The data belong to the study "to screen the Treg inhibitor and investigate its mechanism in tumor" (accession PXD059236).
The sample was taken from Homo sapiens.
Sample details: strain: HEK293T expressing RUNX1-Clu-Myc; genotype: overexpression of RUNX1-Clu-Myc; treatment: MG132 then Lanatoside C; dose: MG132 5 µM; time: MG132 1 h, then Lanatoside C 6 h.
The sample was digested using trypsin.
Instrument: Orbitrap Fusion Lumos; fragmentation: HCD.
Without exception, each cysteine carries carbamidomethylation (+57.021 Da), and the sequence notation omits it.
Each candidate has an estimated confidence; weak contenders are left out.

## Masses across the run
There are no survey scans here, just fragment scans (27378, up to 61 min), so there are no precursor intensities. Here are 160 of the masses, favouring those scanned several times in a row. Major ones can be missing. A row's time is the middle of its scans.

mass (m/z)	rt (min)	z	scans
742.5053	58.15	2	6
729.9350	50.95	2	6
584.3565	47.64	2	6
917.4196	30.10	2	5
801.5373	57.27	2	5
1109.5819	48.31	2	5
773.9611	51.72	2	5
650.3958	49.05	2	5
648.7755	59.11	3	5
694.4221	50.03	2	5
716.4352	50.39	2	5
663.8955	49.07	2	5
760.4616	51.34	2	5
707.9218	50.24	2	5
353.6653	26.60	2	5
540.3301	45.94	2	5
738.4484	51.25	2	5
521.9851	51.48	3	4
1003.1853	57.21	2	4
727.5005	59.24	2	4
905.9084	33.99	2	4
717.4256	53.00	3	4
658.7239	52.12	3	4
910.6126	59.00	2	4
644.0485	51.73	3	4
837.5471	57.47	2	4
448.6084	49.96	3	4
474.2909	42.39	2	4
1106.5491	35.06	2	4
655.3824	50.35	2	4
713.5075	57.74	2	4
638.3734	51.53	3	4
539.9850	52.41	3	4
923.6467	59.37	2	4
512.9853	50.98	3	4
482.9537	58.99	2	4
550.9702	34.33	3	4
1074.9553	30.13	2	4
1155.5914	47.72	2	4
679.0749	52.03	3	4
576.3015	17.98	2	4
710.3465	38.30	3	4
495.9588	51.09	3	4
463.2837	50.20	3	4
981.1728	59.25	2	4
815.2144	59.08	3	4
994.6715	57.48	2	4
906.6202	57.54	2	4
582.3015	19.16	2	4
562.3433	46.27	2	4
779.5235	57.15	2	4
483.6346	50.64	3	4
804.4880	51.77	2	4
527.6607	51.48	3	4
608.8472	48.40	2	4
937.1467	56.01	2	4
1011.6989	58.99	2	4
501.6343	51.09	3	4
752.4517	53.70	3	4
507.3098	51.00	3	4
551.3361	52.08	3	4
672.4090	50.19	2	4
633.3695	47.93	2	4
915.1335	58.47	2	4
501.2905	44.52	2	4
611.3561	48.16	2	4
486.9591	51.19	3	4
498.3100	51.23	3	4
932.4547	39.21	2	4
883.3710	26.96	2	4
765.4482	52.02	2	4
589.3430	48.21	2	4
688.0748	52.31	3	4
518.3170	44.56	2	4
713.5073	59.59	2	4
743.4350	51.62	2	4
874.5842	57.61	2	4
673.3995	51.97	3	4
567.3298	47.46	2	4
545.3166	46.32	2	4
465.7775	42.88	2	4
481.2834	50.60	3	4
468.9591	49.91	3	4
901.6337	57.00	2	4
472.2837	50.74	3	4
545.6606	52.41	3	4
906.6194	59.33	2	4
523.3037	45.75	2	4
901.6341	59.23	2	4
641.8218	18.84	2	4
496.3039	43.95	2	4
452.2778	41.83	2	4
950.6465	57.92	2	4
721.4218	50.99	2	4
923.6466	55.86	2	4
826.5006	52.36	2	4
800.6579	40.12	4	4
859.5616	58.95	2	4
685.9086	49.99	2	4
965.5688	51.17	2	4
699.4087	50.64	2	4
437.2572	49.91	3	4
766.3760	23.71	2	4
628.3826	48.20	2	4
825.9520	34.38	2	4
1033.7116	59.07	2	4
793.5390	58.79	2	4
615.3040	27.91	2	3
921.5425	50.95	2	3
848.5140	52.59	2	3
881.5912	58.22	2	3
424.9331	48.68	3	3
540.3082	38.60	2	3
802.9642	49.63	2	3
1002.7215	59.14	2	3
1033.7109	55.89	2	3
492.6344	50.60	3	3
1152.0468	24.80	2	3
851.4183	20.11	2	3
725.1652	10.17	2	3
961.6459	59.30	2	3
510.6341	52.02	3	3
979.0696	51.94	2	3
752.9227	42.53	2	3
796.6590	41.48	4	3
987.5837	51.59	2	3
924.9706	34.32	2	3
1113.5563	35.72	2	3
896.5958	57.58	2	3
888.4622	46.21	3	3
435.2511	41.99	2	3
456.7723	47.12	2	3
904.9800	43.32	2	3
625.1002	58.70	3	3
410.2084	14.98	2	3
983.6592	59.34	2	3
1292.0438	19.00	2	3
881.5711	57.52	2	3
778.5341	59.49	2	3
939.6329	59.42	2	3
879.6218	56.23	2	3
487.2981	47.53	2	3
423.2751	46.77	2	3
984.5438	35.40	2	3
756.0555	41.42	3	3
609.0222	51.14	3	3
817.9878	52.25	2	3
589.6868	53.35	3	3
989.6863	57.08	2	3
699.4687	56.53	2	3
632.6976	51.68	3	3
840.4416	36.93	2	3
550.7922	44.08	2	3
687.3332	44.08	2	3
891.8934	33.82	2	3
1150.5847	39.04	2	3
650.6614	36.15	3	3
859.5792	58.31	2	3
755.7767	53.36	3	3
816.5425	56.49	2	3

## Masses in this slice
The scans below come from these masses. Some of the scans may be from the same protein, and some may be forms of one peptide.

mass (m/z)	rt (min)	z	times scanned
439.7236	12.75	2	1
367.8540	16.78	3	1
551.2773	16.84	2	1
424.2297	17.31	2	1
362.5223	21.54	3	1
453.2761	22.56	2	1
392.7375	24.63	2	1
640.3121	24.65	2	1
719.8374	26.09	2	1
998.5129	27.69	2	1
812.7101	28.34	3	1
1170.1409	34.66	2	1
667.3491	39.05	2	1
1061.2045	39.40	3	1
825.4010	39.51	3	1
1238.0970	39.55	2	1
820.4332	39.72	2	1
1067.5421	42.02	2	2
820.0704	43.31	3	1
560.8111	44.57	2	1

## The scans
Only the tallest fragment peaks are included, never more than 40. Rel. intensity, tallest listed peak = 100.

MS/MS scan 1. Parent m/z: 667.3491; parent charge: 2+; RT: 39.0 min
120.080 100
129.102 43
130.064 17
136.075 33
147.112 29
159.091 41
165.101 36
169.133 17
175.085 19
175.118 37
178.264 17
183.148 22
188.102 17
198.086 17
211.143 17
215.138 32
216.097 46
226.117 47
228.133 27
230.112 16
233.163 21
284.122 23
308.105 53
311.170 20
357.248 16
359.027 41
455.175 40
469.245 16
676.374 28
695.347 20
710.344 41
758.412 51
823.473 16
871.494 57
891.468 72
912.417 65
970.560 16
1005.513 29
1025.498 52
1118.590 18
Annotated peaks: 147.112 = y1 | 695.347 = y5 | 891.468 = y7 | 1005.513 = y8 | 1118.590 = y9 | 216.097 = b2 | 129.102 = y1-H2O | 198.086 = b2-H2O | 311.170 = b3-H2O | 188.102 = a2 | 120.080 = F immonium | 159.091 = W immonium
Best match: NTLNPVW[Oxidation]QAFK, probability 0.70

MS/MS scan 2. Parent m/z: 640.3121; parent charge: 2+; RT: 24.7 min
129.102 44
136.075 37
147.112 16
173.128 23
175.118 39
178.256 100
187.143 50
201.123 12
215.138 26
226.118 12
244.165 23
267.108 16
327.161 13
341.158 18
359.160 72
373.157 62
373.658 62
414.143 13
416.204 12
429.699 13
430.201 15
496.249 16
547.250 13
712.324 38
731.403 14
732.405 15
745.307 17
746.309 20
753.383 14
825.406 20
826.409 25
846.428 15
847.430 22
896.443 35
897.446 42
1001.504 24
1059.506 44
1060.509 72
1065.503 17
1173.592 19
Annotated peaks: none made
Best match: unidentified
Some peaks fit a peptide that may have been co-isolated: HEM[Oxidation]PPHIYAISESAYR/3 at m/z 639.64, with 175.118 = y1 | 267.108 = b2 | 414.143 = b3 | 496.249 = y4 | 712.324 = y6 | 745.307 = b6 | 825.406 = y7 | 896.443 = y8 | 1059.506 = y9

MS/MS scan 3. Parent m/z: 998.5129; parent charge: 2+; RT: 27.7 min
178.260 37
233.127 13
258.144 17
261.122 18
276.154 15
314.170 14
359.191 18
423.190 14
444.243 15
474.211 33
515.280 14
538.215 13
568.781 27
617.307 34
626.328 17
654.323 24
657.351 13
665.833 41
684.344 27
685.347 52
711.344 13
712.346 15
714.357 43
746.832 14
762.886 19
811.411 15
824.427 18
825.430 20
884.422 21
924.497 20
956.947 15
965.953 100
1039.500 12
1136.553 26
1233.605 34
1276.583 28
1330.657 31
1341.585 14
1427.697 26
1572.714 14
Annotated peaks: 276.154 = y2 | 444.243 = y4 | 515.280 = y5 | 1039.500 = y11 | 1136.553 = y12 | 568.781 = y12++ | 1233.605 = y13 | 617.307 = y13++ | 1330.657 = y14 | 665.833 = y14++ | 714.357 = y15++ | 762.886 = y16++ | 811.411 = y17++ | 258.144 = y2-H2O
Best match: VFQPPPPPPPAPSGDAPAEK, probability 0.99

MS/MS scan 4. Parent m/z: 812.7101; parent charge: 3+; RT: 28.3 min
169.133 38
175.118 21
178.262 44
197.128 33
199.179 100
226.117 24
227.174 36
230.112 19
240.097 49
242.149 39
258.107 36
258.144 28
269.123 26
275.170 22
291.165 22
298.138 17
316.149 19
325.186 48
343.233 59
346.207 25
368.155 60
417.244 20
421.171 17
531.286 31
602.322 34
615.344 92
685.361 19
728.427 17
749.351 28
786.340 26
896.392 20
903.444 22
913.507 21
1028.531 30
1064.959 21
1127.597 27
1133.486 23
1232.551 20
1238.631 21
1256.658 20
Annotated peaks: 275.170 = y2 | 346.207 = y3 | 417.244 = y4 | 531.286 = y5 | 602.322 = y6 | 749.351 = y7 | 896.392 = y8 | 227.174 = b2 | 258.144 = y2-NH3 | 685.361 = y7-CH4SO | 1133.486 = y11-CH4SO | 1232.551 = y12-CH4SO | 199.179 = a2 | 421.171 = QEY internal
Best match: ILQEYVEHQVDDAM[Oxidation]M[Oxidation]ANAAQK, probability 0.90

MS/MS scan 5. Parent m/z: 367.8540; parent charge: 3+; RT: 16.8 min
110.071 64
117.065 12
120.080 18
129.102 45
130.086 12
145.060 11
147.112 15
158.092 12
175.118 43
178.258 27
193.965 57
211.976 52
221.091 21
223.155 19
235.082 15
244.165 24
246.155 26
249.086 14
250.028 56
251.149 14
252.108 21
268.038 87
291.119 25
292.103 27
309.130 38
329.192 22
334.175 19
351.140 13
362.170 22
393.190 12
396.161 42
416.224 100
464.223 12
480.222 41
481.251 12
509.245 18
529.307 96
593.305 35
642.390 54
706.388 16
Annotated peaks: 175.118 = y1 | 246.155 = y2 | 393.190 = y3 | 480.222 = y4 | 593.305 = y5 | 706.388 = y6 | 145.060 = b2 | 396.161 = b4 | 509.245 = b5 | 464.223 = b9++ | 158.092 = y1-NH3 | 329.192 = y3-CH4SO | 416.224 = y4-CH4SO | 529.307 = y5-CH4SO | 642.390 = y6-CH4SO | 117.065 = a2 | 481.251 = a5 | 309.130 = GNH internal | 110.071 = H immonium
Best match: SGNHILSM[Oxidation]AR, probability 0.99

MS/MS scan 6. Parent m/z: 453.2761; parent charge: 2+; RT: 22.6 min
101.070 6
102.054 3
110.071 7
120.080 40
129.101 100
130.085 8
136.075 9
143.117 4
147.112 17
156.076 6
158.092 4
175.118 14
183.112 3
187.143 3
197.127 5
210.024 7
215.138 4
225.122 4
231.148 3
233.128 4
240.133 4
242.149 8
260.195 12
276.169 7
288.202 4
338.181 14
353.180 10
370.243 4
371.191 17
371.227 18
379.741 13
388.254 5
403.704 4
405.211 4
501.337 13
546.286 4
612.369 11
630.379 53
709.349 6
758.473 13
Annotated peaks: 147.112 = y1 | 260.195 = y2 | 388.254 = y3 | 501.337 = y4 | 630.379 = y5 | 758.473 = y6 | 379.741 = y6++ | 276.169 = b2 | 405.211 = b3 | 129.101 = y1-H2O | 130.085 = y1-NH3 | 370.243 = y3-H2O | 371.227 = y3-NH3 | 612.369 = y5-H2O | 242.149 = LQ internal | 353.180 = ELQ-H2O internal | 371.191 = ELQ internal | 101.070 = Q immonium | 102.054 = E immonium | 120.080 = F immonium
Best match: FKELQIK, probability 0.99

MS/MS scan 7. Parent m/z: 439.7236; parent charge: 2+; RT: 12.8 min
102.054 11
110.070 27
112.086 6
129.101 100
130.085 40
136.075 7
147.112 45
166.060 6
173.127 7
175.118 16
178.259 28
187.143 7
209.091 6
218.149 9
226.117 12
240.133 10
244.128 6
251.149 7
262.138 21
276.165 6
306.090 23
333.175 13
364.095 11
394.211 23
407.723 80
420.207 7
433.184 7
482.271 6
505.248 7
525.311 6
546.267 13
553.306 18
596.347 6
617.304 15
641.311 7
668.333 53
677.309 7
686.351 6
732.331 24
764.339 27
Annotated peaks: none made
Best match: unassigned

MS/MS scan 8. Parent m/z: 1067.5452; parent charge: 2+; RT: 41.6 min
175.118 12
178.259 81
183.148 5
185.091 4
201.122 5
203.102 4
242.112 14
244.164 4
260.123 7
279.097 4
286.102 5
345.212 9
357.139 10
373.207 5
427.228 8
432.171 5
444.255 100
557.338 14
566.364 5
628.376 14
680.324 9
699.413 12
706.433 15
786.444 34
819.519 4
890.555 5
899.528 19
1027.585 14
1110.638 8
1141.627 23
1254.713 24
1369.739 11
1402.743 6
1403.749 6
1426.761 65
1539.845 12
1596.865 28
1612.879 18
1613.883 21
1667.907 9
Annotated peaks: 175.118 = y1 | 444.255 = y4 | 557.338 = y5 | 628.376 = y6 | 699.413 = y7 | 786.444 = y8 | 899.528 = y9 | 1027.585 = y10 | 1141.627 = y11 | 1254.713 = y12 | 1369.739 = y13 | 1426.761 = y14 | 1539.845 = y15 | 1596.865 = y16 | 1667.907 = y17 | 279.097 = b2 | 427.228 = y4-NH3 | 201.122 = LS internal | 242.112 = STA-H2O internal | 260.123 = STA internal
Best match: YN[Deamidated]STAGIGDLNQLSAAIPATR, probability 0.98

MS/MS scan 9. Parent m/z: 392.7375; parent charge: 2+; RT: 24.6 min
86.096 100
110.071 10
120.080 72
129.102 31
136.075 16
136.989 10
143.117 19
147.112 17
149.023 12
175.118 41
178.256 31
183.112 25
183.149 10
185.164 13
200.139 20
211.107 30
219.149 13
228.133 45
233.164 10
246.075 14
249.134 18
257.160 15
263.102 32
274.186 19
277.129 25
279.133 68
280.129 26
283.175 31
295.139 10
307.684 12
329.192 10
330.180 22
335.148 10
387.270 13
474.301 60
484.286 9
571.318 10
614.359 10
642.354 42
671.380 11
Annotated peaks: 175.118 = y1 | 387.270 = y3 | 474.301 = y4 | 571.318 = y5-NH3 | 283.175 = a3 | 86.096 = L/I immonium
Best match: VPNSVLR, probability 0.30

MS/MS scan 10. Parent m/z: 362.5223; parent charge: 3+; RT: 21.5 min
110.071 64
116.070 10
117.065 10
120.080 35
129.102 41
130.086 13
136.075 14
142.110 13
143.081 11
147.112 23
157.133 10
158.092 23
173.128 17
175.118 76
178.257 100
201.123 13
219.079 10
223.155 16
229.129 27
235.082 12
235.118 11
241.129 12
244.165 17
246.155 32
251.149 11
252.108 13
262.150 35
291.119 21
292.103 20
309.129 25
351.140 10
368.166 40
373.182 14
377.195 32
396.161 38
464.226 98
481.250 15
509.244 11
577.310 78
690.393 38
Relative to scan 5, the neutral mass is about 16.00 Da lighter. Recurring here: that scan's b4, b5, y1 and y2. Moved by the same mass: that scan's y3 to 377.195, y4 to 464.226, y5 to 577.310, y6 to 690.393.
Annotated peaks: 175.118 = y1 | 246.155 = y2 | 377.195 = y3 | 464.226 = y4 | 577.310 = y5 | 690.393 = y6 | 396.161 = b4 | 509.244 = b5 | 158.092 = y1-NH3 | 229.129 = y2-NH3 | 117.065 = a2 | 368.166 = a4 | 481.250 = a5 | 173.128 = LS-CO internal | 201.123 = LS internal | 219.079 = SM internal | 223.155 = HI-CO internal | 251.149 = HI internal | 252.108 = NH internal | 309.129 = GNH internal | 110.071 = H immonium
Best match: SGNHILSMAR, probability 0.99

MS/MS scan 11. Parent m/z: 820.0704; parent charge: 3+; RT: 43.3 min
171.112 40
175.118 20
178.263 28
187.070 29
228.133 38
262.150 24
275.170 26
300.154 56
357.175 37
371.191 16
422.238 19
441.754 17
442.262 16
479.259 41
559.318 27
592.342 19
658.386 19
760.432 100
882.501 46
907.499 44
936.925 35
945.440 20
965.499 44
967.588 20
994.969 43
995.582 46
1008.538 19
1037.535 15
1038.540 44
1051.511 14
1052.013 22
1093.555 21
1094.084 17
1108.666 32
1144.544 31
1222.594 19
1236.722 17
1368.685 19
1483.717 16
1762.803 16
Annotated peaks: 275.170 = y3 | 422.238 = y4 | 479.259 = y5 | 592.342 = y6 | 760.432 = y8 | 907.499 = y9 | 1038.540 = y10 | 1368.685 = y13 | 1483.717 = y14 | 945.440 = y17++ | 994.969 = y18++ | 1051.511 = y19++ | 1144.544 = y21++ | 171.112 = b2 | 228.133 = b3 | 357.175 = b4 | 936.925 = y17-NH3++ | 187.070 = GE internal | 300.154 = GEI internal | 1052.013 = y19++ 13C
Best match: AVGEIVQDYDSDKMFPALGFGAK, probability 0.99

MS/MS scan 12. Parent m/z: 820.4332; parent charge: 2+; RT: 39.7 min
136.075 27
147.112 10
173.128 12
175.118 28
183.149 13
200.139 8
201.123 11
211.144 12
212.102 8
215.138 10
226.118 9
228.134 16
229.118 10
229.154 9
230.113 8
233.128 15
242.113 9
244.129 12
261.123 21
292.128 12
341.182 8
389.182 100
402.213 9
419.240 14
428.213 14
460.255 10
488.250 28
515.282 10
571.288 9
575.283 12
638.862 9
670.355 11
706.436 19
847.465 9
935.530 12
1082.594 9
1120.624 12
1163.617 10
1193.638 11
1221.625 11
Annotated peaks: 175.118 = y1 | 419.240 = y3 | 1120.624 = y9 | 638.862 = y10++ | 488.250 = b8++ | 1221.625 = b10 | 402.213 = y3-NH3 | 1193.638 = a10 | 136.075 = Y immonium
Best match: YAERDIVQFVPFR, probability 0.90

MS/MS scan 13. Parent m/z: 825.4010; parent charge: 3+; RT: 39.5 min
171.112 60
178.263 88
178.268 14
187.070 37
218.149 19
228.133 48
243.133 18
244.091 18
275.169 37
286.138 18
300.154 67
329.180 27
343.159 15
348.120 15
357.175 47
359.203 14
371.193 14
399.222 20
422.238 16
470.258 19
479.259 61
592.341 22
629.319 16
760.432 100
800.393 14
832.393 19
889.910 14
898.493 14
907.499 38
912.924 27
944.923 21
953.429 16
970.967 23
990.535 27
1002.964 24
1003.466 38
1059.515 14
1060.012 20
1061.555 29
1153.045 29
Against scan 11, the neutral mass is about 15.99 Da heavier. Recurring here: scan 11's b3, b4, y3, y4, y5, y6, y8 and y9. Moved by the same mass, divided by the ion's charge: that scan's y17++ to 953.429, y18++ to 1002.964, y19++ to 1059.515.
Annotated peaks: 218.149 = y2 | 275.169 = y3 | 422.238 = y4 | 479.259 = y5 | 592.341 = y6 | 760.432 = y8 | 907.499 = y9 | 953.429 = y17++ | 1002.964 = y18++ | 1059.515 = y19++ | 171.112 = b2 | 228.133 = b3 | 357.175 = b4 | 470.258 = b5 | 990.535 = y10-CH4SO | 944.923 = y17-NH3++ | 970.967 = y18-CH4SO++ | 329.180 = a4 | 187.070 = GE internal | 243.133 = EI internal | 244.091 = QD internal | 286.138 = VGE internal | 300.154 = GEI internal | 343.159 = VQD internal | 399.222 = VGEI internal | 1003.466 = y18++ 13C | 1060.012 = y19++ 13C
Best match: AVGEIVQDYDSDKM[Oxidation]FPALGFGAK, probability 0.99

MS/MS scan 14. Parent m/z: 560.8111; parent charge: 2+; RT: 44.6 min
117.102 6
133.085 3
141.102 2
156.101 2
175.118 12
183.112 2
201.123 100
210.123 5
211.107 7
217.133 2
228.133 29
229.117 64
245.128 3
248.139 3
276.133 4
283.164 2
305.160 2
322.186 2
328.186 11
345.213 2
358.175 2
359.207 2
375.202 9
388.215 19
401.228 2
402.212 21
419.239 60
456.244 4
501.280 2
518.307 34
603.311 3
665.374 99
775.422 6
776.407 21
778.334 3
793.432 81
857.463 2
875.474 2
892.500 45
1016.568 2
Annotated peaks: 175.118 = y1 | 322.186 = y2 | 419.239 = y3 | 518.307 = y4 | 665.374 = y5 | 793.432 = y6 | 892.500 = y7 | 229.117 = b2 | 328.186 = b3 | 456.244 = b4 | 603.311 = b5 | 305.160 = y2-NH3 | 401.228 = y3-H2O | 402.212 = y3-NH3 | 501.280 = y4-NH3 | 776.407 = y6-NH3 | 875.474 = y7-NH3 | 211.107 = b2-H2O | 201.123 = a2 | 217.133 = PF-CO internal | 228.133 = VQ internal | 245.128 = PF internal | 248.139 = QF-CO internal | 276.133 = QF internal | 375.202 = VQF internal
Best match: DIVQFVPFR, probability 0.99

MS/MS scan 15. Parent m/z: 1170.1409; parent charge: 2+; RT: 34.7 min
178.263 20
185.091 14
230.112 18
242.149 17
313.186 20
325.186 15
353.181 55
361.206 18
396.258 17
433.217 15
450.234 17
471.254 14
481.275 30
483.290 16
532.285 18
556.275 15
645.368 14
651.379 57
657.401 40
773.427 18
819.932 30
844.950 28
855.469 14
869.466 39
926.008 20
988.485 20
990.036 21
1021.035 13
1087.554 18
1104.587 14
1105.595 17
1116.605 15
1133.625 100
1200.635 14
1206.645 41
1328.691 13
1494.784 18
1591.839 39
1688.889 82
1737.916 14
Annotated peaks: 361.206 = y3 | 1133.625 = y10 | 1494.784 = y13 | 1591.839 = y14 | 1688.889 = y15 | 844.950 = y15++ | 1021.035 = y19++ | 396.258 = b4 | 483.290 = b5 | 651.379 = b7 | 1105.595 = b11 | 1206.645 = b12 | 819.932 = b16++ | 1737.916 = b17 | 869.466 = b17++ | 926.008 = b18++ | 990.036 = b19++ | 1104.587 = b21++ | 242.149 = y2-H2O | 471.254 = y4-H2O | 1116.605 = y10-NH3 | 185.091 = PS internal | 230.112 = QT internal | 313.186 = KPS internal | 353.181 = PSPA internal | 433.217 = PPTH internal | 450.234 = PSPAP internal | 532.285 = PPTHV internal | 556.275 = PPPYT internal | 645.368 = PPTHVL internal
Best match: GIKPSPAPPPYTPPTHVLQTQI, probability 0.99

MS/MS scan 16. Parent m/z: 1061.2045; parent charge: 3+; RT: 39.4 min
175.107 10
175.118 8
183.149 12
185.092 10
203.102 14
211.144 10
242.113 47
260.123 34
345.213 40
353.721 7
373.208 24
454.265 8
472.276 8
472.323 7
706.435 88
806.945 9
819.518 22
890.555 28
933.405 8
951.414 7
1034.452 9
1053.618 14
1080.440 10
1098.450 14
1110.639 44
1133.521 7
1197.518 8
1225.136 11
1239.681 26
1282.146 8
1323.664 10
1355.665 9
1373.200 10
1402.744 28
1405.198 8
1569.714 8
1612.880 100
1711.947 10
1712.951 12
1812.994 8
Annotated peaks: 175.118 = y1 | 472.323 = y4 | 706.435 = y6 | 353.721 = y6++ | 819.518 = y7 | 890.555 = y8 | 1053.618 = y9 | 1110.639 = y10 | 1239.681 = y11 | 1402.744 = y12 | 1612.880 = y14 | 806.945 = y14++ | 1711.947 = y15 | 1812.994 = y16 | 1282.146 = y24++ | 1405.198 = y26++ | 203.102 = b2 | 260.123 = b3 | 373.208 = b4 | 472.276 = b5 | 1569.714 = b16 | 1373.200 = y26-CH4SO++ | 185.092 = b2-H2O | 242.113 = b3-H2O | 454.265 = b5-H2O | 175.107 = a2 | 345.213 = a4 | 183.149 = PI-CO internal | 211.144 = PI internal | 1712.951 = y15 13C
Best match: TTGIVM[Oxidation]DSGD[Dehydrated]GVTHTVPIYEGYALPHAILR, probability 0.30 or TTGIVM[Oxidation]D[Dehydrated]SGDGVTHTVPIYEGYALPHAILR, probability 0.30 or TTGIVM[Oxidation]DS[Dehydrated]GDGVTHTVPIYEGYALPHAILR, probability 0.20 or TTGIVM[Oxidation]DSGDGVT[Dehydrated]HTVPIYEGYALPHAILR, probability 0.05

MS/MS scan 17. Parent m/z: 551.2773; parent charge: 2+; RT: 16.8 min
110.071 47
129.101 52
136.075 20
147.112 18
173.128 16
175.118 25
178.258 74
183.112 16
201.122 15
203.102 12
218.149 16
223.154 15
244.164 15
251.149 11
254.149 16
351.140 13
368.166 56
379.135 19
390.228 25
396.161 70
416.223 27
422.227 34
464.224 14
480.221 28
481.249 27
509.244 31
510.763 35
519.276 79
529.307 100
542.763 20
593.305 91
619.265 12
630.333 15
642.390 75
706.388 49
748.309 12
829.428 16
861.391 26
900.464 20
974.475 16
The same neutral mass as scan 5, in a different charge state and at about the same time. Recurring here: that scan's b4, b5, b9++, y1, y4, y5 and y6.
Annotated peaks: 175.118 = y1 | 480.221 = y4 | 593.305 = y5 | 706.388 = y6 | 422.227 = y7++ | 396.161 = b4 | 509.244 = b5 | 464.224 = b9++ | 416.223 = y4-CH4SO | 529.307 = y5-CH4SO | 642.390 = y6-CH4SO | 390.228 = y7-CH4SO++ | 379.135 = b4-NH3 | 368.166 = a4 | 481.249 = a5 | 519.276 = parent-CH4SO++ | 542.763 = parent-NH3++ | 110.071 = H immonium
Best match: SGNHILSM[Oxidation]AR, probability 0.99

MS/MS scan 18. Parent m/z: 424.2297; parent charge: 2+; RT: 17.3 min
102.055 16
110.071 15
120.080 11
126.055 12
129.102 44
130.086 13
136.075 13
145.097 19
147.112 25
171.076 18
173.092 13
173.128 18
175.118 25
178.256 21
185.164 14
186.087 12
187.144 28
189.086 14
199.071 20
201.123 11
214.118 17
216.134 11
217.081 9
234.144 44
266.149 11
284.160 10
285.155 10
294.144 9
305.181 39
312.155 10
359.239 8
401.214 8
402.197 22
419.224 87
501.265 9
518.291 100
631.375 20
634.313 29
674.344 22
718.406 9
Annotated peaks: 147.112 = y1 | 234.144 = y2 | 305.181 = y3 | 419.224 = y4 | 518.291 = y5 | 631.375 = y6 | 718.406 = y7 | 217.081 = b2 | 129.102 = y1-H2O | 130.086 = y1-NH3 | 216.134 = y2-H2O | 401.214 = y4-H2O | 402.197 = y4-NH3 | 501.265 = y5-NH3 | 199.071 = b2-H2O | 312.155 = b3-H2O | 102.055 = a1 | 189.086 = a2 | 173.128 = SI-CO internal | 186.087 = NA internal | 201.123 = SI internal | 214.118 = VN internal | 285.155 = VNA internal
Best match: ESIVNASK, probability 0.99

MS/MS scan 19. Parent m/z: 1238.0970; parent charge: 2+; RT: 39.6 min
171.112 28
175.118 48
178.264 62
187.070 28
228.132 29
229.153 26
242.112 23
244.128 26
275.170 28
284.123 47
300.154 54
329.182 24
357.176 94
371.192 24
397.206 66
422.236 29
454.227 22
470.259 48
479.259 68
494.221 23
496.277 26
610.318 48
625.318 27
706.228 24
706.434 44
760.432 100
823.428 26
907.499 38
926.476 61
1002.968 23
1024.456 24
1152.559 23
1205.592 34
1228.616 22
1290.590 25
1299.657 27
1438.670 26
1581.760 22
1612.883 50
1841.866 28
Annotated peaks: 275.170 = y3 | 422.236 = y4 | 479.259 = y5 | 760.432 = y8 | 907.499 = y9 | 1002.968 = y18++ | 171.112 = b2 | 228.132 = b3 | 357.176 = b4 | 470.259 = b5 | 1841.866 = y17-CH4SO | 329.182 = a4 | 1205.592 = parent-CH4SO++ | 300.154 = GEI internal
Best match: AVGEIVQDYDSDKM[Oxidation]FPALGFGAK isolated at M+1, probability 0.90

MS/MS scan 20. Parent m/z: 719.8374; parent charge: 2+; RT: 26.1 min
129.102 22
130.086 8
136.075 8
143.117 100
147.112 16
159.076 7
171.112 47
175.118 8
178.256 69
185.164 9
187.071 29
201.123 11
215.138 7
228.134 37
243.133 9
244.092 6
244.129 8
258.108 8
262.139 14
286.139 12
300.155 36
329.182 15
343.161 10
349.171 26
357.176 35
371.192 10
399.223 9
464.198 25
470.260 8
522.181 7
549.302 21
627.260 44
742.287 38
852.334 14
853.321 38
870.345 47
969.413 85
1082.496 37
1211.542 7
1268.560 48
Relative to scan 11, the neutral mass is about 1019.53 Da lighter. Recurring here: scan 11's b2, b3 and b4. Moved by the same mass: that scan's y14 to 464.198 (y4 here).
Annotated peaks: 147.112 = y1 | 262.139 = y2 | 349.171 = y3 | 464.198 = y4 | 627.260 = y5 | 742.287 = y6 | 870.345 = y7 | 969.413 = y8 | 1082.496 = y9 | 1211.542 = y10 | 1268.560 = y11 | 171.112 = b2 | 228.134 = b3 | 357.176 = b4 | 470.260 = b5 | 129.102 = y1-H2O | 130.086 = y1-NH3 | 244.129 = y2-H2O | 852.334 = y7-H2O | 853.321 = y7-NH3 | 143.117 = a2 | 329.182 = a4 | 159.076 = GE-CO internal | 187.071 = GE internal | 215.138 = EI-CO internal | 243.133 = EI internal | 244.092 = QD internal | 286.139 = VGE internal | 300.155 = GEI internal | 343.161 = VQD internal | 399.223 = VGEI internal | 522.181 = QDYD internal | 136.075 = Y immonium
Best match: AVGEIVQDYDSDK, probability 0.99

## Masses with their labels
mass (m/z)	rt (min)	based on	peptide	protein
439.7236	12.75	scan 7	unknown	-
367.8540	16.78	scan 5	SGNHILSM[Oxidation]AR	CPNE8
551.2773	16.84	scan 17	SGNHILSM[Oxidation]AR	CPNE8
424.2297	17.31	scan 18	ESIVNASK	CPNE8
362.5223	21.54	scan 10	SGNHILSMAR	CPNE8
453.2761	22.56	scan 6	FKELQIK	PPP1R9B (or a close relative)
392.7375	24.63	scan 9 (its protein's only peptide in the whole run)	VPNSVLR (only a guess)	PDP2, if the peptide is right (rests on one peptide)
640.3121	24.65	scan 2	unknown	-
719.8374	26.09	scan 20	AVGEIVQDYDSDK	CPNE8
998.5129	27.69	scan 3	VFQPPPPPPPAPSGDAPAEK	PPP1R9B
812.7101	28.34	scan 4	ILQEYVEHQVDDAM[Oxidation]M[Oxidation]ANAAQK	ASNS
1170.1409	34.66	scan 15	GIKPSPAPPPYTPPTHVLQTQI	CPNE8
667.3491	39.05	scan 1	NTLNPVW[Oxidation]QAFK (uncertain)	CPNE8, if the peptide is right
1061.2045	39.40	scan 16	TTGIVM[Oxidation]DSGD[Dehydrated]GVTHTVPIYEGYALPHAILR (site uncertain)	ACTG1 (or a close relative)
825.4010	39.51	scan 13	AVGEIVQDYDSDKM[Oxidation]FPALGFGAK	CPNE8
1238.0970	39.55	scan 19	AVGEIVQDYDSDKM[Oxidation]FPALGFGAK isolated at M+1	CPNE8
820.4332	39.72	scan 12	YAERDIVQFVPFR	CPNE8 (or a close relative)
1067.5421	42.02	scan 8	YN[Deamidated]STAGIGDLNQLSAAIPATR	CPNE8
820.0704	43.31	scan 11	AVGEIVQDYDSDKMFPALGFGAK	CPNE8
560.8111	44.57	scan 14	DIVQFVPFR	CPNE8 (or a close relative)

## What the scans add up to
- Scans 3 and 6: 2 peptides of Neurabin-2 (PPP1R9B, Q96SB3). These scans cover residues 250-269 and 671-677 of its 817 residues. 1 of the peptides could also come from a close relative.
- Scans 5, 8, 10, 11, 12, 13, 14, 15, 17, 18, 19 and 20: 8 peptides of Copine-8 (CPNE8, Q86YQ8). These scans cover residues 5-25, 346-368, 454-461, 495-507, 513-522 and 543-564 of its 564 residues. 2 of the peptides could also come from a close relative. Scan 1 may belong here too.